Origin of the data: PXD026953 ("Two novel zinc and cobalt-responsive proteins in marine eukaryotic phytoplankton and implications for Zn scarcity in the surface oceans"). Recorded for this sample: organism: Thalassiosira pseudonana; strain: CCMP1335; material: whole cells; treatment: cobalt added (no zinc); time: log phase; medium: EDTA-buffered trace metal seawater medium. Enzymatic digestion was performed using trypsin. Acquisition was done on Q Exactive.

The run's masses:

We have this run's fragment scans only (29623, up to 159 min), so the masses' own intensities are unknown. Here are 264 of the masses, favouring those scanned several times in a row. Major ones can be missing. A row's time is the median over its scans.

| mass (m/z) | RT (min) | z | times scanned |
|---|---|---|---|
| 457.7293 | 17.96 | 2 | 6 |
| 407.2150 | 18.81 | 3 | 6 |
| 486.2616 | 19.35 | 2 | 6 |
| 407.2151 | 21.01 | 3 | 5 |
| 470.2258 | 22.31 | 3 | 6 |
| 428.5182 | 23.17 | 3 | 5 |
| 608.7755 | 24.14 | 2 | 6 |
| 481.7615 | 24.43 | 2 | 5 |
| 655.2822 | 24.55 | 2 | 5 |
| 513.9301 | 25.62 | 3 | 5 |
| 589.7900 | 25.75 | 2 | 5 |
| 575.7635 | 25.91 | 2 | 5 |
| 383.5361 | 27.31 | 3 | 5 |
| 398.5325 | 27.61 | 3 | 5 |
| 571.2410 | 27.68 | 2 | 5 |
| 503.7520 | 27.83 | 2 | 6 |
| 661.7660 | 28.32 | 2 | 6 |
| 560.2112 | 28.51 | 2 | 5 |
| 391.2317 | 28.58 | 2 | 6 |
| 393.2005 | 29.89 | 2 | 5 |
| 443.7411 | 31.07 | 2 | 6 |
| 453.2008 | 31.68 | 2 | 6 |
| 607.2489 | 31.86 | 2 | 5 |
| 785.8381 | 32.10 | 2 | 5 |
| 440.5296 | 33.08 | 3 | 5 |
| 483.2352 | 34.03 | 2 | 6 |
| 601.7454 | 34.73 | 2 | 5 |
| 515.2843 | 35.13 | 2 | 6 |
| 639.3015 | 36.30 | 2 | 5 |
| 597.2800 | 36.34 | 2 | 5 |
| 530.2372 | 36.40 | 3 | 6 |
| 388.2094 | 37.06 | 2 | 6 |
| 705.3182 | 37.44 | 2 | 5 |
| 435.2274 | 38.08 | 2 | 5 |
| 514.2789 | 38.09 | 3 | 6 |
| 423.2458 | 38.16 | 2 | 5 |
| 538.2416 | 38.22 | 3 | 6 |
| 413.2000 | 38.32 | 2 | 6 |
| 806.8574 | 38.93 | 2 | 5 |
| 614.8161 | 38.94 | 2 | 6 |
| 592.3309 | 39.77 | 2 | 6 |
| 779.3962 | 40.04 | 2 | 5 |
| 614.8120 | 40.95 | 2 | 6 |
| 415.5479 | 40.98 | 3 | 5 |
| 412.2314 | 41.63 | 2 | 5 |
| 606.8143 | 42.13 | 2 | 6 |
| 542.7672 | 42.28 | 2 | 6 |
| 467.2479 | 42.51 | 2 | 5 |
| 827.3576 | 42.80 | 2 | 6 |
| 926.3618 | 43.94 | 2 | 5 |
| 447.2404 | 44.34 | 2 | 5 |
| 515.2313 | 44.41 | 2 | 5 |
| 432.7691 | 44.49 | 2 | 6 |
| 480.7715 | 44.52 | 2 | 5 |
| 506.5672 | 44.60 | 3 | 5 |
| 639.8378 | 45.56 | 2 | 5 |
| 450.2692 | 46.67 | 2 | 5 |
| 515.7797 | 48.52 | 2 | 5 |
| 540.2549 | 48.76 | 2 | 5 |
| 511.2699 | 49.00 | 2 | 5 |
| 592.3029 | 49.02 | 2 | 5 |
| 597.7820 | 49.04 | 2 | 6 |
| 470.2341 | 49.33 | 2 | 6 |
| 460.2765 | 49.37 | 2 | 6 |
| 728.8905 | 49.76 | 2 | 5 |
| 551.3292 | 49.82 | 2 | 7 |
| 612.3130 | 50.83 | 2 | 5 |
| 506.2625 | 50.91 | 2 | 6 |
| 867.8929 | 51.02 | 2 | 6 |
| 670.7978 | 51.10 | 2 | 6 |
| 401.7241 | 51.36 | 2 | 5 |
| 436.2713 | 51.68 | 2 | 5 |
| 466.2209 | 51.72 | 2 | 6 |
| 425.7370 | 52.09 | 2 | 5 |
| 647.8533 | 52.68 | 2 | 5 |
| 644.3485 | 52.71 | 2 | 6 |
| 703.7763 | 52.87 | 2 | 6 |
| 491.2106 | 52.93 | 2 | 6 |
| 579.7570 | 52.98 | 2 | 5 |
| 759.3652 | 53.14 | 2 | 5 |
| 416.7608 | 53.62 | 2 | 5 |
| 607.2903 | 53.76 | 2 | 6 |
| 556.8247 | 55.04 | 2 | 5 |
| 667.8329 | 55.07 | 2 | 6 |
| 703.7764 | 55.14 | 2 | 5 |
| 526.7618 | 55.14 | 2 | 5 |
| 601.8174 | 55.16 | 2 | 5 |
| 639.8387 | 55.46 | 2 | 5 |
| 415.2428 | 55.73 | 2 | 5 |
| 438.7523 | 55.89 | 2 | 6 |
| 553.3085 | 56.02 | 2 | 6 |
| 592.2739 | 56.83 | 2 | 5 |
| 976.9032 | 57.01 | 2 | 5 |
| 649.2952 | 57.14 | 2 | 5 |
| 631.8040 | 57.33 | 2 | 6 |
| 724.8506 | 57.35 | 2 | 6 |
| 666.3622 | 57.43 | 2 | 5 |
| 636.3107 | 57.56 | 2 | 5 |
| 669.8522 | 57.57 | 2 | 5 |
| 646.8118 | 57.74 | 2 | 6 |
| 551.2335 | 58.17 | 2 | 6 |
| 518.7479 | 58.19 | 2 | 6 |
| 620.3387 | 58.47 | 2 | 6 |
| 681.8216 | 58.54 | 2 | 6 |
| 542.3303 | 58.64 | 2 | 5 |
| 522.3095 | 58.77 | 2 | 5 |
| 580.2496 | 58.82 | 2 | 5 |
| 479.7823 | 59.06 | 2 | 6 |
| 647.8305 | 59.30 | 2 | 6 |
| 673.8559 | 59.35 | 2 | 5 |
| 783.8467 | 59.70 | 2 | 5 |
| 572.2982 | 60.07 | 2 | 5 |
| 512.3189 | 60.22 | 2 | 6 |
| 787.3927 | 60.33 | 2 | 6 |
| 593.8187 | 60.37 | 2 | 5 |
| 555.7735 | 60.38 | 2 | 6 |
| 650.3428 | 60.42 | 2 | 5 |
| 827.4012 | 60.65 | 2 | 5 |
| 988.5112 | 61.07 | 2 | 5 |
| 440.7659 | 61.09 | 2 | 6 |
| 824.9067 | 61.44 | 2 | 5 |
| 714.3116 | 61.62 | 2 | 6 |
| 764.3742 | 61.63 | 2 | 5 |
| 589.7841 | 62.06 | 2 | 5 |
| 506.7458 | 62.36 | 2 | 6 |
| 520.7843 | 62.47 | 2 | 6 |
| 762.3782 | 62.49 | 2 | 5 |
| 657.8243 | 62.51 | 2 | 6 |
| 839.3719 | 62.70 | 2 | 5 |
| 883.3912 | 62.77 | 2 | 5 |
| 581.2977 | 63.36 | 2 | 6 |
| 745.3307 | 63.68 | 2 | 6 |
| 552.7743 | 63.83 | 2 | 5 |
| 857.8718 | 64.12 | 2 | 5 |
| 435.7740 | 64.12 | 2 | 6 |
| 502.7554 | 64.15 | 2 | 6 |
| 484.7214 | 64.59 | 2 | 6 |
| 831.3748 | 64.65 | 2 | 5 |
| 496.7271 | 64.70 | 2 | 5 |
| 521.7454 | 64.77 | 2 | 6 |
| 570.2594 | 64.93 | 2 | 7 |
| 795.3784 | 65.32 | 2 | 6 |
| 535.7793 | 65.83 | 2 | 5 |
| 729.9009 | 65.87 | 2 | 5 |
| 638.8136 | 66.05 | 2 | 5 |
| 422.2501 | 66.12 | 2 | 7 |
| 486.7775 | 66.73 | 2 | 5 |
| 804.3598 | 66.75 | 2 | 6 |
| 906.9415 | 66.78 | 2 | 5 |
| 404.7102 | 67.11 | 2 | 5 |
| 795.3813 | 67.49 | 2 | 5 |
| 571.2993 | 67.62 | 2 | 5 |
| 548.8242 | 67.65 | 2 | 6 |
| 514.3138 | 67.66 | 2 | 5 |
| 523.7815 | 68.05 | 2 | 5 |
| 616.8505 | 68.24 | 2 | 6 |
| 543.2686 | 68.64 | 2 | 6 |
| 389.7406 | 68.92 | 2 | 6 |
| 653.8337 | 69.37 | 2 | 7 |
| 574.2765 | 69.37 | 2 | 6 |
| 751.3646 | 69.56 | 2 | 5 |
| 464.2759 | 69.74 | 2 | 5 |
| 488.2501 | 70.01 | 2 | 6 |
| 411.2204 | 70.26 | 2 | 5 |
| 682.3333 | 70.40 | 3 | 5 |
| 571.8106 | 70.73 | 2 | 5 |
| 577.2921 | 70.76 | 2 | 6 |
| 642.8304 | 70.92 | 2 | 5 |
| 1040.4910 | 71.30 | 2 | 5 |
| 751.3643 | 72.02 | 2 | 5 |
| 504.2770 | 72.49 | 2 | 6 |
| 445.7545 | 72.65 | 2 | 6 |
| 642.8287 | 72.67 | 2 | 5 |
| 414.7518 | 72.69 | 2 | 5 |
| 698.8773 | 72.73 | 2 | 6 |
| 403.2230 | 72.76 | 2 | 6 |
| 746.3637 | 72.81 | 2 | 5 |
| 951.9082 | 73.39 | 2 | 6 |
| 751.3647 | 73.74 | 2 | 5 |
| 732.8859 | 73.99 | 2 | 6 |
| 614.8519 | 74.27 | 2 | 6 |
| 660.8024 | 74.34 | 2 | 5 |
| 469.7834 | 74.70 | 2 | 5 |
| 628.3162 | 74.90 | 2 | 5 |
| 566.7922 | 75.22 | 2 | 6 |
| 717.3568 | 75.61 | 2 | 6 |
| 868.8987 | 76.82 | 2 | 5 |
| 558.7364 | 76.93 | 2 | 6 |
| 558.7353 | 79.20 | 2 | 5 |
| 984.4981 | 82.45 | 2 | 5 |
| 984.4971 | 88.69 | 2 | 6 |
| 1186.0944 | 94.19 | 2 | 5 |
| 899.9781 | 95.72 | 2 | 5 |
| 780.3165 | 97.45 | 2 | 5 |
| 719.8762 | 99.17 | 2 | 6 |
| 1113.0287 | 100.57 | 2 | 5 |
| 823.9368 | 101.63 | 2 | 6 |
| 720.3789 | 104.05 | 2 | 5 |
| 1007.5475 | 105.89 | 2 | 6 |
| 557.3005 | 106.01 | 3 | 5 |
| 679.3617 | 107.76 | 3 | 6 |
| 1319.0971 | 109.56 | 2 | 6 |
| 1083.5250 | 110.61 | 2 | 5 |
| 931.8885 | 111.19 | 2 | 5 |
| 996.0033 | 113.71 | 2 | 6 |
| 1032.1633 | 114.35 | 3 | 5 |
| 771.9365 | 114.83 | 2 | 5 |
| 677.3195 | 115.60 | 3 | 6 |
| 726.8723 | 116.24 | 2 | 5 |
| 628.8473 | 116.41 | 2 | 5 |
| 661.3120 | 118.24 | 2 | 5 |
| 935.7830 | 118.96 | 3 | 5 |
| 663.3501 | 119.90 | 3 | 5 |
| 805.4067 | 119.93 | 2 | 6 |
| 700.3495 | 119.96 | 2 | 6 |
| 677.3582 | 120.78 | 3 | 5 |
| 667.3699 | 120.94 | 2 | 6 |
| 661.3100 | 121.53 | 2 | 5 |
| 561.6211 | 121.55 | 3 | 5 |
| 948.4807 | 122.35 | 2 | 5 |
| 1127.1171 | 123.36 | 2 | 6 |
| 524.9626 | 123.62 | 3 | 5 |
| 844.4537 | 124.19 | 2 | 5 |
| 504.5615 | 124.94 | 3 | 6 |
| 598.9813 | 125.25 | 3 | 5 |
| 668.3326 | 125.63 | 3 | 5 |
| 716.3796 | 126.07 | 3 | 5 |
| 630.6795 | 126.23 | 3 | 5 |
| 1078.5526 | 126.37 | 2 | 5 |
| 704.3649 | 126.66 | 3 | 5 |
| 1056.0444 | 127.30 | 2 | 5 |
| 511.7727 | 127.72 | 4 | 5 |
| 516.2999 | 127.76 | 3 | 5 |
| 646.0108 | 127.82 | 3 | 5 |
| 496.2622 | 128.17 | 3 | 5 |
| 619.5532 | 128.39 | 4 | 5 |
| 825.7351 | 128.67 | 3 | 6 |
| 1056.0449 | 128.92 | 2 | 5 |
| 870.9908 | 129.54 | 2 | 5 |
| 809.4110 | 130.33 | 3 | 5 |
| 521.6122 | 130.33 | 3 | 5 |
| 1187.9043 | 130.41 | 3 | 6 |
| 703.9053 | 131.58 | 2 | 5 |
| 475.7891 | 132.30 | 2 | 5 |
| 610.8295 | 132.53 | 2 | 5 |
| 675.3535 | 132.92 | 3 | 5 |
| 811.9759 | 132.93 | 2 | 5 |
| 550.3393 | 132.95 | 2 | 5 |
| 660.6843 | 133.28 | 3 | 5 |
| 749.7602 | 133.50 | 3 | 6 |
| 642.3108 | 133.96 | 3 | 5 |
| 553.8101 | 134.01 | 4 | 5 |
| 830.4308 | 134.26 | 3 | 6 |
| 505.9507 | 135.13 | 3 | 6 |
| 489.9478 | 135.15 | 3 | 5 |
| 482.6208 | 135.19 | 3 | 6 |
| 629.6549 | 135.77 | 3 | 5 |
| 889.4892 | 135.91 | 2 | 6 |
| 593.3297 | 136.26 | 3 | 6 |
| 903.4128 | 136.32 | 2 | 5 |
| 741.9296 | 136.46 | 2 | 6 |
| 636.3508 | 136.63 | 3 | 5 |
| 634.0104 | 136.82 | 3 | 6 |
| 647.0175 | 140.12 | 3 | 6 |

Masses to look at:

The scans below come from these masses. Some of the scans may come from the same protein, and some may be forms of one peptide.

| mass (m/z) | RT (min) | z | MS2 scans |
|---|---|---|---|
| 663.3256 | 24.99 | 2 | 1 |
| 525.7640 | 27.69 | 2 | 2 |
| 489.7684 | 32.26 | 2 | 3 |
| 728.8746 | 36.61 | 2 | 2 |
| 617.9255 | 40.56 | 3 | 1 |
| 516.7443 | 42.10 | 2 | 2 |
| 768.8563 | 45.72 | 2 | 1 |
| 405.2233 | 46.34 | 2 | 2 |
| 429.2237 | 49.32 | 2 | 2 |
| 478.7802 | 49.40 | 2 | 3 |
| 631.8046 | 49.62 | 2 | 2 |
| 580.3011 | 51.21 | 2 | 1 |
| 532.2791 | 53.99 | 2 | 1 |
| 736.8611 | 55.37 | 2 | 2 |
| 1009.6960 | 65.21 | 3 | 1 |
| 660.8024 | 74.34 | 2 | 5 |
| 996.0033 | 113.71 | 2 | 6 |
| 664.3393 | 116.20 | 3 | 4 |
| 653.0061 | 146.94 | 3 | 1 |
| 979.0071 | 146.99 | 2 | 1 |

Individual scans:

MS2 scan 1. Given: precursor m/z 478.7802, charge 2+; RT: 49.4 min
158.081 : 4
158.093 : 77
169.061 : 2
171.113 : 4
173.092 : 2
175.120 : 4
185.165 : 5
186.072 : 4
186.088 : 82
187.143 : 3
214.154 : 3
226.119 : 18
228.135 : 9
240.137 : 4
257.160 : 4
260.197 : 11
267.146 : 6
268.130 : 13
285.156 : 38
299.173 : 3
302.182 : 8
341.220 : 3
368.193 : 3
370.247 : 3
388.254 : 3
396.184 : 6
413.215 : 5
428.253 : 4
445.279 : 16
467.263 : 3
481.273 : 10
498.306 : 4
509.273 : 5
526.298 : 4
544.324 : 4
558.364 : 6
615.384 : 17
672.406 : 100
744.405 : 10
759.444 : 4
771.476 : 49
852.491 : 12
Assignments:
260.197	y2 +IK
388.254	y3 +Q
445.279	y4 +G
558.364	y5 +L
615.384	y6 +G
672.406	y7 +G
771.476	y8 +V
186.088	b2 +NA
285.156	b3 +V
370.247	y3-18
428.253	y4-17
169.061	b2-17
267.146	b3-18
268.130	b3-17
158.093	a2
257.160	a3
171.113	internal AV
228.135	internal AVG
299.173	internal LGQ
First choice: NAVGGLGQIK (confidence 99%)
Protein: Chalcone isomerase domain-containing protein (THAPSDRAFT_bd937, B8LEL6, Thalassiosira pseudonana)

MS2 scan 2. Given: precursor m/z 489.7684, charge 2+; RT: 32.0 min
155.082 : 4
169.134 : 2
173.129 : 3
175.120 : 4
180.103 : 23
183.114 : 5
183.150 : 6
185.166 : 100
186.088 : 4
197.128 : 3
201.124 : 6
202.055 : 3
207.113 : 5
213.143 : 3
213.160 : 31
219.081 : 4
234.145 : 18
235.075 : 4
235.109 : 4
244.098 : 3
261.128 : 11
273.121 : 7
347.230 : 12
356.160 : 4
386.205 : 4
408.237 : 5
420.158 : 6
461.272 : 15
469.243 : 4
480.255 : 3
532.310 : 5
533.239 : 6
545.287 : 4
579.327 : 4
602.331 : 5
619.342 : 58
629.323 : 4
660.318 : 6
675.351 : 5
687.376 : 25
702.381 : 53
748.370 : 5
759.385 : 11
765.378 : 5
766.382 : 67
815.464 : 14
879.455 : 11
Assignments:
234.145	y2 +SK
347.230	y3 +L
461.272	y4 +N
532.310	y5 +A
619.342	y6 +S
766.382	y7 +M(+15.99)
879.455	y8 +L
213.160	b2 +VL
702.381	y7-64
748.370	y7-18
815.464	y8-64
185.166	a2
173.129	internal LS-28
183.114	internal LS-18
186.088	internal AN
201.124	internal LS
235.075	internal M(+15.99)S
261.128	internal LM(+15.99)
273.121	internal SAN
386.205	internal SANL
420.158	internal M(+15.99)SAN
First choice: VLM(+15.99)SANLSK (confidence 99%)
Protein: 50S ribosomal protein L24, chloroplastic (RL26, B8C2Y2, Thalassiosira pseudonana)

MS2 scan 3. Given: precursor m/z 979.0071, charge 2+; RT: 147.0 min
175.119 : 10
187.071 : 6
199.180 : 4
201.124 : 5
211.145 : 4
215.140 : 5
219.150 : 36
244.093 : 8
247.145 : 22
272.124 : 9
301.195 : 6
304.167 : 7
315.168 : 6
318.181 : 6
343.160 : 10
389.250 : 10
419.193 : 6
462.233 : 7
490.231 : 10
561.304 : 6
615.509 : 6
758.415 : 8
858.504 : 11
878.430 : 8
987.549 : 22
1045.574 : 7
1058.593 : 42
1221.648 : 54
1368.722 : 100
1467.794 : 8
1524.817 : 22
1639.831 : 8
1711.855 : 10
Assignments:
175.119	y1 +R
389.250	y3 +LT
858.504	y7
987.549	y8 +E
1058.593	y9 +A
1221.648	y10 +Y
1368.722	y11 +F
1467.794	y12 +V
1524.817	y13 +G
1639.831	y14 +D
247.145	b2 +FV
318.181	b3 +A
490.231	b5 +DG
219.150	a2
462.233	a5
187.071	internal AD
215.140	internal LT
244.093	internal NE
272.124	internal DGV
304.167	internal GVF
343.160	internal VADG
419.193	internal DGVF
First choice: FVADGVFYAELNELLTR (confidence 99%)
Protein: 40S ribosomal protein S3 (THAPSDRAFT_28049, B8C0D4, Thalassiosira pseudonana)

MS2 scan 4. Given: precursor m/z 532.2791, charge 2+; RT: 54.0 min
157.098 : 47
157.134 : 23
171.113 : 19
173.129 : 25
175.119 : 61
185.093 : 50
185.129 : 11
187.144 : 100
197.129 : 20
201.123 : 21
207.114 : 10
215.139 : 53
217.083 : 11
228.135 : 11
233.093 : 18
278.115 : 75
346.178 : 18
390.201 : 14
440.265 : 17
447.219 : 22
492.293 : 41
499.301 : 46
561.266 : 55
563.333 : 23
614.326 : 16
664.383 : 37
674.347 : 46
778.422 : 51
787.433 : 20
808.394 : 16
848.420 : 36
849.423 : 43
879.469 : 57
Assignments:
175.119	y1 +R
492.293	y4 +LGF
563.333	y5 +A
664.383	y6 +T
778.422	y7 +N
879.469	y8 +T
185.093	b2 +SP
157.098	a2
First choice: SPTNTALGFR (confidence 99%)
Protein: 26S proteasome regulatory subunit 3 (RPN3, B8CE75, Thalassiosira pseudonana)

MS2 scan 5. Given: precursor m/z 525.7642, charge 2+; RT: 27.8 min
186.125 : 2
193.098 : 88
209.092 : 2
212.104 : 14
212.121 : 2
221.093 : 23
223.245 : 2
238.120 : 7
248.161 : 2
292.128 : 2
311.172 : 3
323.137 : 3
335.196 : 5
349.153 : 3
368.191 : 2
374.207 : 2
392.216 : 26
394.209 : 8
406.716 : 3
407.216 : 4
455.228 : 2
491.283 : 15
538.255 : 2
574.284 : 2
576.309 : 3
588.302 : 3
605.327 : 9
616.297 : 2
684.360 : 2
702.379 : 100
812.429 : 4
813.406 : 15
Assignments:
248.161	y2 +TK
335.196	y3 +S
392.216	y4 +G
491.283	y5 +V
605.327	y6 +N
702.379	y7 +P
221.093	b2 +GY
349.153	b3 +Q
374.207	y4-18
588.302	y6-17
684.360	y7-18
812.429	y8-18
813.406	y8-17
406.716	y8-18^2
407.216	y8-17^2
193.098	a2
212.104	internal PN
292.128	internal YQ
311.172	internal PNV
368.191	internal PNVG
455.228	internal PNVGS
First choice: GYQPNVGSTK (confidence 99%)
Protein: Nodulation protein E (THAPSDRAFT_12152, B8CGL7, Thalassiosira pseudonana)

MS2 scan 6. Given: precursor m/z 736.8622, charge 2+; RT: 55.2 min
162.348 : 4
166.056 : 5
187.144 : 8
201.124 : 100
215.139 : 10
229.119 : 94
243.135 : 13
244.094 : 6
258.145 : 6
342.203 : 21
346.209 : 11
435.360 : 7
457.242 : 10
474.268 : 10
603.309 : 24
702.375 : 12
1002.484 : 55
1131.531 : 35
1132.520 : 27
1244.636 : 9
Assignments:
346.209	y3 +AQK
474.268	y4 +Q
603.309	y5 +E
702.375	y6 +V
1002.484	y9 +GDQ
1131.531	y10 +E
229.119	b2 +DL
342.203	b3 +L
258.145	y2-17
457.242	y4-17
201.124	a2
215.139	internal LE-28
243.135	internal LE
244.094	internal DQ
First choice: DLLEGDQVEQAQK (confidence 99%)
Protein: 26S proteasome regulatory subunit 3 (RPN3, B8CE75, Thalassiosira pseudonana)

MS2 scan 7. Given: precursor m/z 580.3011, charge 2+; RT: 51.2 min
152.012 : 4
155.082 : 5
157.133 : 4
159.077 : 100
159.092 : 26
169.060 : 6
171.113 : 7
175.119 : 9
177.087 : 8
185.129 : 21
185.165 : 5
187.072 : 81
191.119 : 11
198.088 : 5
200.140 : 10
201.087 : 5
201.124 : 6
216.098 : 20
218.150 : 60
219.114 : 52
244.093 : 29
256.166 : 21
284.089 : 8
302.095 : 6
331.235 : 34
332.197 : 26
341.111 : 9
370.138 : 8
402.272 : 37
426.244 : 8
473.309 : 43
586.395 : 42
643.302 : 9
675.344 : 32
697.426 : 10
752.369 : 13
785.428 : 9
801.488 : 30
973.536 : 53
Assignments:
218.150	y2 +AK
331.235	y3 +I
402.272	y4 +A
473.309	y5 +A
586.395	y6 +L
801.488	y8 +SQ
973.536	y10 +GD
187.072	b2 +GE
244.093	b3 +G
200.140	y2-18
201.124	y2-17
697.426	y7-17
169.060	b2-18
341.111	b4-18
159.077	a2
216.098	a3
157.133	internal LA-28
185.129	internal LA
256.166	internal LAA
First choice: GEGDSQLAAIAK (confidence 99%)
Protein: Uncharacterized protein (THAPSDRAFT_261275, B8BTT8, Thalassiosira pseudonana)

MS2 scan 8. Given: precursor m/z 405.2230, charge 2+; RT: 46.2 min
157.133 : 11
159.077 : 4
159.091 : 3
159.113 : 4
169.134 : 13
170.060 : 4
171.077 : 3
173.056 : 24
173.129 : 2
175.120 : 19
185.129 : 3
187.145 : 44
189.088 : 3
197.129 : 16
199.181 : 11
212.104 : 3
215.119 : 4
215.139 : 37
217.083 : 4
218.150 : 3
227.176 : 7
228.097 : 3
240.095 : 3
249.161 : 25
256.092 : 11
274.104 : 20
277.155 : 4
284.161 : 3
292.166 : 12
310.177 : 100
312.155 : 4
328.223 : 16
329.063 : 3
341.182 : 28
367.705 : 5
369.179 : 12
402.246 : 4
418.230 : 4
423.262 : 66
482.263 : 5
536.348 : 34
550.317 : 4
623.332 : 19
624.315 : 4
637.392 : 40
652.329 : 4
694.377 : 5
Assignments:
310.177	y2 +YK
423.262	y3 +L
536.348	y4 +L
637.392	y5 +T
173.056	b2 +GD
274.104	b3 +T
292.166	y2-18
367.705	y6-18^2
256.092	b3-18
369.179	b4-18
482.263	b5-18
187.145	internal TL-28
189.088	internal DT-28
197.129	internal TL-18
199.181	internal LL-28
215.139	internal TL
217.083	internal DT
227.176	internal LL
249.161	internal LY-28
277.155	internal LY
328.223	internal TLL
First choice: GDTLLYK (confidence 95%)
Protein: Chalcone isomerase domain-containing protein (THAPSDRAFT_bd937, B8LEL6, Thalassiosira pseudonana)

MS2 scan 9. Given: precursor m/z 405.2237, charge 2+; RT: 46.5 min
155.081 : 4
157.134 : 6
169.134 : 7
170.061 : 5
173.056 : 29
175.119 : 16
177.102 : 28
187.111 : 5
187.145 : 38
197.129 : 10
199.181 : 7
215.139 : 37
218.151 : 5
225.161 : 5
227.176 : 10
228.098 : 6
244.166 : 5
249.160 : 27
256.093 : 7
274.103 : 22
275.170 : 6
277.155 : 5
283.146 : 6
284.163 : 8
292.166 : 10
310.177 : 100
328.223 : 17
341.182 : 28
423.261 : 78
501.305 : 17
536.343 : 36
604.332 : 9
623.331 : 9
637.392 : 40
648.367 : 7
The same precursor as scan 8 and at about the same time. Recurring here: scan 8's b2, b3, y2, y3, y4 and y5.
Assignments:
310.177	y2 +YK
423.261	y3 +L
536.343	y4 +L
637.392	y5 +T
173.056	b2 +GD
274.103	b3 +T
292.166	y2-18
256.093	b3-18
187.145	internal TL-28
197.129	internal TL-18
199.181	internal LL-28
215.139	internal TL
227.176	internal LL
249.160	internal LY-28
277.155	internal LY
328.223	internal TLL
First choice: GDTLLYK (confidence 95%)
Protein: Chalcone isomerase domain-containing protein (THAPSDRAFT_bd937, B8LEL6, Thalassiosira pseudonana)

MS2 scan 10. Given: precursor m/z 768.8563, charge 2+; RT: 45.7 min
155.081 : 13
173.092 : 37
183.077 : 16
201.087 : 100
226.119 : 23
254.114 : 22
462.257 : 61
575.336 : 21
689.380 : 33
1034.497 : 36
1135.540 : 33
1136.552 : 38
Assignments:
462.257	y4
575.336	y5 +I
689.380	y6 +N
1034.497	y9 +NC(+57.02)A
1135.540	y10 +T
201.087	b2 +EA
183.077	b2-18
254.114	b3-18
173.092	a2
1136.552	y10 isotope
First choice: EAAETNC(+57.02)ANIDSIK with an M+1 precursor (confidence 90%)
Protein: Uncharacterized protein (THAPSDRAFT_263472, B8C7M3, Thalassiosira pseudonana)

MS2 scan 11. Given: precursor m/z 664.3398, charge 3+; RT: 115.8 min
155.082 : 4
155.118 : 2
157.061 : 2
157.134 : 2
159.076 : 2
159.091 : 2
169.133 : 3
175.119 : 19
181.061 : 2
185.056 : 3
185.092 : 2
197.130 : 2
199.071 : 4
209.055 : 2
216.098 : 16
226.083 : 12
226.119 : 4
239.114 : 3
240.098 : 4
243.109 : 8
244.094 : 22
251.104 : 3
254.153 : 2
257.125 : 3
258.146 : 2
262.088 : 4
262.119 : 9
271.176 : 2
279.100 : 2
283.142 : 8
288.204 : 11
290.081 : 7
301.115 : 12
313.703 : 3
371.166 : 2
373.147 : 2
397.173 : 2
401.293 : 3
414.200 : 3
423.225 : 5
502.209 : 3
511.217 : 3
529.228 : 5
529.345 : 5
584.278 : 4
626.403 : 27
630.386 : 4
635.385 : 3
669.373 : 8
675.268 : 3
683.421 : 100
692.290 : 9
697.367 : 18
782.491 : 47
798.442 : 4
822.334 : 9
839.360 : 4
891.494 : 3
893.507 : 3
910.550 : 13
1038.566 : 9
Assignments:
175.119	y1 +R
288.204	y2 +L
401.293	y3 +I
529.345	y4 +Q
626.403	y5 +P
313.703	y5^2
683.421	y6 +G
782.491	y7 +V
910.550	y8 +Q
244.094	b2 +NE
301.115	b3 +G
414.200	b4 +L
529.228	b5 +D
692.290	b6 +Y
839.360	b7 +F
271.176	y2-17
226.083	b2-18
397.173	b4-17
511.217	b5-18
675.268	b6-17
822.334	b7-17
216.098	a2
155.082	internal GP
226.119	internal PQ
243.109	internal NQ
251.104	internal DY-28
254.153	internal VGP
257.125	internal QQ
262.119	internal FN
279.100	internal DY
283.142	internal GPQ
371.166	internal NQQ
First choice: NEGLDYFNQQVGPQILR (confidence 99%)
Protein: Ribulose bisphosphate carboxylase large chain (rbcL, A0T0N6, Thalassiosira pseudonana)

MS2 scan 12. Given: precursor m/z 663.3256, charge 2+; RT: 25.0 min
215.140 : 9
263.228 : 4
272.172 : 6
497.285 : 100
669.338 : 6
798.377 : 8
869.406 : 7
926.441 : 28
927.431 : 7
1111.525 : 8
Assignments:
272.172	y2 +PR
497.285	y5 +PGA
669.338	y7 +GD
798.377	y8 +E
869.406	y9 +A
926.441	y10 +G
1111.525	y12 +GQ
215.140	b2 +LT
First choice: LTGQGAEGDPGAPR (confidence 99%)
Protein: DnaJ chaperone (THAPSDRAFT_260991, B8BR60, Thalassiosira pseudonana)

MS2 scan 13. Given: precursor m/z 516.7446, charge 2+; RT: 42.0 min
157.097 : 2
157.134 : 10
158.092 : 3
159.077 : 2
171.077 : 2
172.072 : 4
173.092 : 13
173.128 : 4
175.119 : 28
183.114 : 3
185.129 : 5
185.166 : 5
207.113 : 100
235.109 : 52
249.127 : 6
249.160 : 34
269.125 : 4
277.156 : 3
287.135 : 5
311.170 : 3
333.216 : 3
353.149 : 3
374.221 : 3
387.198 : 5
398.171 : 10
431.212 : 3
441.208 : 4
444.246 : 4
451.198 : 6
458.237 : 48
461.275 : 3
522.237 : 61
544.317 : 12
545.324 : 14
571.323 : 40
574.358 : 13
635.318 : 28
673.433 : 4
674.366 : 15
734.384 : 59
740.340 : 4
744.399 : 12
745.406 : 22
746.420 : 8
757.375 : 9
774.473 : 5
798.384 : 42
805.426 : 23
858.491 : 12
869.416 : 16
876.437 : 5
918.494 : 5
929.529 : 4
Assignments:
175.119	y1 +R
451.198	y3 +M(+15.99)E
522.237	y4 +A
635.318	y5 +I
798.384	y6 +Y
869.416	y7 +A
235.109	b2 +YA
398.171	b3 +Y
158.092	y1-17
287.135	y2-17
387.198	y3-64
458.237	y4-64
571.323	y5-64
734.384	y6-64
805.426	y7-64
207.113	a2
157.134	internal IA-28
185.129	internal IA
249.160	internal YI-28
277.156	internal YI
First choice: YAYIAM(+15.99)ER (confidence 99%)
Protein: Nodulation protein E (THAPSDRAFT_12152, B8CGL7, Thalassiosira pseudonana)

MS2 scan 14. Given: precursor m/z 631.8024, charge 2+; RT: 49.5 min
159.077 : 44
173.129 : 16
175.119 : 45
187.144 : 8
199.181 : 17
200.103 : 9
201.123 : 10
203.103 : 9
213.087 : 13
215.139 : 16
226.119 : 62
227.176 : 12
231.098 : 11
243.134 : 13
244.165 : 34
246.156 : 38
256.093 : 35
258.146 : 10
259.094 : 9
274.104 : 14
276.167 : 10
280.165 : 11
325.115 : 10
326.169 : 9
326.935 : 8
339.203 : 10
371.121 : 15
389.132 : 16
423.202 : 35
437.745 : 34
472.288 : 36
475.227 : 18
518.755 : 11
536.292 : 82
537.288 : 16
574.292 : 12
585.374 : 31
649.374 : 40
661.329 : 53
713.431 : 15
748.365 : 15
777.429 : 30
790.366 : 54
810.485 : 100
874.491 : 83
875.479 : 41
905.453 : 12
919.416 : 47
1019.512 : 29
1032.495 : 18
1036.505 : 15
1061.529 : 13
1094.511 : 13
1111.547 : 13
Assignments:
175.119	y1 +R
246.156	y2 +A
475.227	y4 +ND
574.292	y5 +V
661.329	y6 +S
790.366	y7 +E
919.416	y8 +E
1032.495	y9 +L
231.098	b2 +ET
213.087	b2-18
326.169	b3-18
203.103	a2
First choice: ETLEESVNDAR (confidence 90%)
Protein: EH domain-containing protein (THAPSDRAFT_24639, B8CB97, Thalassiosira pseudonana)

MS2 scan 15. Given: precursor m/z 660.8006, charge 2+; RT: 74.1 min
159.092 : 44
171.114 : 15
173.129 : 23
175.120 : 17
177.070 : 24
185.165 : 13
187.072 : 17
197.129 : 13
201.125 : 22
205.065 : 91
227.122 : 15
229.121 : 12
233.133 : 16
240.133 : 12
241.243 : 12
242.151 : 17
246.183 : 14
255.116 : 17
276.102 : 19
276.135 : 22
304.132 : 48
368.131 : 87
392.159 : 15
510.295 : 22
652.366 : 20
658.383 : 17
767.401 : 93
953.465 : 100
Assignments:
246.183	y2 +VK
510.295	y4 +YT
652.366	y6 +AA
767.401	y7 +D
953.465	y8 +W
205.065	b2 +M(+15.99)G
368.131	b3 +Y
304.132	b3-64
177.070	a2
173.129	internal TV-28
187.072	internal DA
201.125	internal TV
159.092	imm W
First choice: M(+15.99)GYWDAAYTVK (confidence 99%)
Protein: Ribulose bisphosphate carboxylase large chain (rbcL, A0T0N6, Thalassiosira pseudonana)

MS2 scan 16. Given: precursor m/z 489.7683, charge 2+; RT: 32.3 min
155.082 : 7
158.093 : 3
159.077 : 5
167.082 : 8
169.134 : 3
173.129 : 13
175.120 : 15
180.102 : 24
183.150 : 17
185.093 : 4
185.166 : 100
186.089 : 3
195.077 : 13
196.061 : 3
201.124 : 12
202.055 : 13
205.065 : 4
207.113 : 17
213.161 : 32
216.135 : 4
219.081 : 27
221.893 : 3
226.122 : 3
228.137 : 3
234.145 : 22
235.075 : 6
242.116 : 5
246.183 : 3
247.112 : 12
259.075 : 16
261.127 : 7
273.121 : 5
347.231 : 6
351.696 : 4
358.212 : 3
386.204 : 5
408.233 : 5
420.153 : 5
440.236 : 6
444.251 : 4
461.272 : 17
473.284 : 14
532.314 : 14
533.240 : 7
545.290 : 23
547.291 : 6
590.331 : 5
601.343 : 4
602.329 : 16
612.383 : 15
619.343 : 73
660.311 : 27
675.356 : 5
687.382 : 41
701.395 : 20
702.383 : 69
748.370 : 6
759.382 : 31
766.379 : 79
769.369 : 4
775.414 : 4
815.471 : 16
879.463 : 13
The same precursor as scan 2 and at about the same time. Recurring here: that scan's b2, y2, y3, y4, y5, y6, y7 and y8.
Assignments:
234.145	y2 +SK
347.231	y3 +L
461.272	y4 +N
532.314	y5 +A
619.343	y6 +S
766.379	y7 +M(+15.99)
879.463	y8 +L
440.236	y8^2
213.161	b2 +VL
216.135	y2-18
444.251	y4-17
702.383	y7-64
748.370	y7-18
815.471	y8-64
408.233	y8-64^2
185.166	a2
273.121	internal SAN
386.204	internal SANL
420.153	internal M(+15.99)SAN
First choice: VLM(+15.99)SANLSK (confidence 99%)
Protein: 50S ribosomal protein L24, chloroplastic (RL26, B8C2Y2, Thalassiosira pseudonana)

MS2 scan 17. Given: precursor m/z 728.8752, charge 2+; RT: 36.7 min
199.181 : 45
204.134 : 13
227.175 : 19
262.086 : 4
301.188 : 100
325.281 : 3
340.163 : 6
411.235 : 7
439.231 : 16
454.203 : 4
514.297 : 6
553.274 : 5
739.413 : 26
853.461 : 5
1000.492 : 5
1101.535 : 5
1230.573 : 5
Assignments:
204.134	y2 +GK
301.188	y3 +P
514.297	y5 +NV
739.413	y7 +PQ
853.461	y8 +N
1000.492	y9 +M(+15.99)
1101.535	y10 +T
1230.573	y11 +E
227.175	b2 +II
199.181	a2
262.086	internal M(+15.99)N
340.163	internal NPQ
439.231	internal PQNV
454.203	internal NPQN
First choice: IIETM(+15.99)NPQNVPGK (confidence 99%)
Protein: Phospho-2-dehydro-3-deoxyheptonate aldolase (THAPSDRAFT_2790, B8BVC7, Thalassiosira pseudonana)

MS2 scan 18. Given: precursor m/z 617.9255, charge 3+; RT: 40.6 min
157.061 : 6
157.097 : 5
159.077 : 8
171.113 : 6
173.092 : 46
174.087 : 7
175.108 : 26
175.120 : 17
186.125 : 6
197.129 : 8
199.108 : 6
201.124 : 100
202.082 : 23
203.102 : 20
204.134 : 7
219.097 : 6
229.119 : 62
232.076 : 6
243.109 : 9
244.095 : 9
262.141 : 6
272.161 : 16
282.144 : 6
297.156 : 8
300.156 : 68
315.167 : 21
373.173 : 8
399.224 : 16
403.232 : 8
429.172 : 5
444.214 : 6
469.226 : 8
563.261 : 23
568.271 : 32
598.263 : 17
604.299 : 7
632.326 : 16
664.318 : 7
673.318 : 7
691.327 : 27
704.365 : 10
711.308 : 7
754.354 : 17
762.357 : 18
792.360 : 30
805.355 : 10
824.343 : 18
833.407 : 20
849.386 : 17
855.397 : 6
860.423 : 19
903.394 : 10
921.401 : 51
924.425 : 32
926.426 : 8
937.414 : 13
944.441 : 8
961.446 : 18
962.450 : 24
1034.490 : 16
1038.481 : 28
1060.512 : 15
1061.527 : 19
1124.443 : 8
Assignments:
175.120	y1 +R
403.232	y3 +VE
563.261	y4 +C(+57.02)
691.327	y5 +Q
762.357	y6 +A
849.386	y7 +S
1124.443	y9 +DC(+57.02)
229.119	b2 +DI
673.318	y5-18
373.173	y6-17^2
711.308	b7-17
201.124	a2
282.144	internal IGE-18
300.156	internal IGE
429.172	internal GENQ
First choice: DIGENQADC(+57.02)SAQC(+57.02)VER (confidence 99%)
Protein: Uncharacterized protein (THAPS_25387, B5YLZ3, Thalassiosira pseudonana)

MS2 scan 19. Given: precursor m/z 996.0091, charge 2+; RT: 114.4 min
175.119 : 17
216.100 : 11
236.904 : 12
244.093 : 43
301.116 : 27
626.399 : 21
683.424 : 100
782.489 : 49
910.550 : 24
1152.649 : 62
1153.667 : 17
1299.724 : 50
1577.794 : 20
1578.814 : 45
The same neutral mass as scan 11, in a different charge state. Shared peaks include that scan's b2, b3, y1, y5, y6, y7 and y8.
Assignments:
175.119	y1 +R
626.399	y5
683.424	y6 +G
782.489	y7 +V
910.550	y8 +Q
1152.649	y10 +NQ
1299.724	y11 +F
1577.794	y13 +DY
244.093	b2 +NE
301.116	b3 +G
216.100	a2
First choice: NEGLDYFNQQVGPQILR (confidence 90%)
Protein: Ribulose bisphosphate carboxylase large chain (rbcL, A0T0N6, Thalassiosira pseudonana)

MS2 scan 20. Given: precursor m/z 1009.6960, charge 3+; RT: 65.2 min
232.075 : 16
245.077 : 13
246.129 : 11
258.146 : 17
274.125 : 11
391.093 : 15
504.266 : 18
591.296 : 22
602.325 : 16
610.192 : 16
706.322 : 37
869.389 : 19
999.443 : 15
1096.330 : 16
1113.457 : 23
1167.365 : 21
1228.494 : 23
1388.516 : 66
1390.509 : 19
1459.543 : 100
Assignments:
504.266	y4
591.296	y5 +S
706.322	y6 +D
869.389	y7 +Y
1113.457	y9 +DE
1228.494	y10 +D
1388.516	y11 +C(+57.02)
1459.543	y12 +A
1096.330	b9
1167.365	b10 +A
258.146	y2-18
232.075	internal C(+57.02)A
245.077	internal DE
391.093	internal C(+57.02)DD
First choice: C(+57.02)TDEC(+57.02)AEDDAC(+57.02)LQAC(+57.02)DDEYDSDIEK (confidence 90%)
Protein: Uncharacterized protein (THAPS_25387, B5YLZ3, Thalassiosira pseudonana)

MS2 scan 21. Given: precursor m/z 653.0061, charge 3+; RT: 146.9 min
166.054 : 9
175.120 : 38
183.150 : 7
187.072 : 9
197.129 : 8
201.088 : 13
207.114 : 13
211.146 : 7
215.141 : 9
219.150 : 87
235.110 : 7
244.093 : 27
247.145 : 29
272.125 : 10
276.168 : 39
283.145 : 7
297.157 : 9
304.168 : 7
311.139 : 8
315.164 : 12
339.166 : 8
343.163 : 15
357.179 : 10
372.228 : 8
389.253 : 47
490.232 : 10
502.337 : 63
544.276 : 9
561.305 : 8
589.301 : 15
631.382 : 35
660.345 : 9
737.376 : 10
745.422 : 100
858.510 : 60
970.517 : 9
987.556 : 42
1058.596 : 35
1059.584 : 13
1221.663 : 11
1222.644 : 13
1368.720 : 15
Same neutral mass as scan 3, in a different charge state and at about the same time. The peaks in common include scan 3's b5, y1, y3, y7, y8, y9, y10 and y11.
Assignments:
175.120	y1 +R
276.168	y2 +T
389.253	y3 +L
502.337	y4 +L
631.382	y5 +E
745.422	y6 +N
858.510	y7 +L
987.556	y8 +E
1058.596	y9 +A
1221.663	y10 +Y
1368.720	y11 +F
247.145	b2 +FV
490.232	b5 +ADG
589.301	b6 +V
372.228	y3-17
970.517	y8-17
219.150	a2
561.305	a6
187.072	internal AD
197.129	internal LT-18
201.088	internal AE
207.114	internal YA-28
215.141	internal LT
235.110	internal YA
244.093	internal NE
272.125	internal DGV
283.145	internal FY-28
304.168	internal GVF
311.139	internal FY
339.166	internal ELN-18
343.163	internal VADG
357.179	internal ELN
First choice: FVADGVFYAELNELLTR (confidence 99%)
Protein: 40S ribosomal protein S3 (THAPSDRAFT_28049, B8C0D4, Thalassiosira pseudonana)

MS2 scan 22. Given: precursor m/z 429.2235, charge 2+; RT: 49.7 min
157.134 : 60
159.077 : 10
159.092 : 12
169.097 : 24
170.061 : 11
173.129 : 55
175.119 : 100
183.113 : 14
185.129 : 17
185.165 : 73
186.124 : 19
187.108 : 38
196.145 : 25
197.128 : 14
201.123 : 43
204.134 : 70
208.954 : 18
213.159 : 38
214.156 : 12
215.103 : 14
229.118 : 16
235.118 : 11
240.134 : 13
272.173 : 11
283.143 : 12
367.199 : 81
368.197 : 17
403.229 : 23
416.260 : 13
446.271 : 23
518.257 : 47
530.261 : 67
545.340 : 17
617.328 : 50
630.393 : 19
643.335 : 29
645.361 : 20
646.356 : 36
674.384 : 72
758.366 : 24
Assignments:
204.134	y2 +GK
367.199	y3 +Y
530.261	y4 +Y
758.366	y6 +DL
215.103	b2 +VD
186.124	y2-18
187.108	a2
First choice: VDLYYGK (confidence 98%)
Protein: 4-hydroxy-3-methylbut-2-en-1-yl diphosphate synthase (ferredoxin), chloroplastic (GcpE, B8C7D5, Thalassiosira pseudonana)

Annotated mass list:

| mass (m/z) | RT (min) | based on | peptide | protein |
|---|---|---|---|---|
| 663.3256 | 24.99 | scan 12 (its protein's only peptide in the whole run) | LTGQGAEGDPGAPR | DnaJ chaperone (B8BR60) (rests on one peptide) |
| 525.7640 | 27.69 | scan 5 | GYQPNVGSTK | Nodulation protein E (B8CGL7) |
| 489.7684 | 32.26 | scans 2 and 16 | VLM(+15.99)SANLSK | RL26 |
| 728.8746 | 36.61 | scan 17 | IIETM(+15.99)NPQNVPGK | Phospho-2-dehydro-3-deoxyheptonate aldolase (B8BVC7) |
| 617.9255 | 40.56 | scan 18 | DIGENQADC(+57.02)SAQC(+57.02)VER | Uncharacterized protein (B5YLZ3) |
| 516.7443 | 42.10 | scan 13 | YAYIAM(+15.99)ER | Nodulation protein E (B8CGL7) |
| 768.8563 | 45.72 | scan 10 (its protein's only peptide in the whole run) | EAAETNC(+57.02)ANIDSIK with an M+1 precursor | Uncharacterized protein (B8C7M3) (rests on one peptide) |
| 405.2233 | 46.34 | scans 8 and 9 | GDTLLYK | Chalcone isomerase domain-containing protein (B8LEL6) |
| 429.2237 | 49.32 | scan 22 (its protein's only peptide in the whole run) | VDLYYGK | GcpE (rests on one peptide) |
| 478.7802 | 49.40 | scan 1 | NAVGGLGQIK | Chalcone isomerase domain-containing protein (B8LEL6) |
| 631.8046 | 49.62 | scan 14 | ETLEESVNDAR | EH domain-containing protein (B8CB97) |
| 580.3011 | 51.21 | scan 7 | GEGDSQLAAIAK | Uncharacterized protein (B8BTT8) |
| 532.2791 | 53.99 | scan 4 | SPTNTALGFR | RPN3 |
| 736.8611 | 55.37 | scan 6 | DLLEGDQVEQAQK | RPN3 |
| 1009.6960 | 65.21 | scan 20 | C(+57.02)TDEC(+57.02)AEDDAC(+57.02)LQAC(+57.02)DDEYDSDIEK | Uncharacterized protein (B5YLZ3) |
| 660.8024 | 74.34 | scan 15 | M(+15.99)GYWDAAYTVK | rbcL |
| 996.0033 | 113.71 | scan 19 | NEGLDYFNQQVGPQILR | rbcL |
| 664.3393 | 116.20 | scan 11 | NEGLDYFNQQVGPQILR | rbcL |
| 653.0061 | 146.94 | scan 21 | FVADGVFYAELNELLTR | 40S ribosomal protein S3 (B8C0D4) |
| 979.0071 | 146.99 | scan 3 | FVADGVFYAELNELLTR | 40S ribosomal protein S3 (B8C0D4) |

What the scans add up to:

- Scans 1, 8 and 9: 2 peptides of Chalcone isomerase domain-containing protein (THAPSDRAFT_bd937, B8LEL6, Thalassiosira pseudonana). These scans cover residues 210-226 of its 259 residues.
- Scans 4 and 6: 2 peptides of 26S proteasome regulatory subunit 3 (RPN3, B8CE75, Thalassiosira pseudonana). These scans cover residues 45-57 and 106-115 of its 325 residues.
- Scans 5 and 13: 2 peptides of Nodulation protein E (THAPSDRAFT_12152, B8CGL7, Thalassiosira pseudonana). These scans cover residues 79-86 and 332-341 of its 419 residues.
- Scans 11, 15 and 19: 2 peptides of Ribulose bisphosphate carboxylase large chain (rbcL, A0T0N6, Thalassiosira pseudonana). These scans cover residues 26-36 and 435-451 of its 490 residues.
- Scans 18 and 20: 2 peptides of Uncharacterized protein (THAPS_25387, B5YLZ3, Thalassiosira pseudonana). These scans cover residues 64-79 and 126-150 of its 332 residues.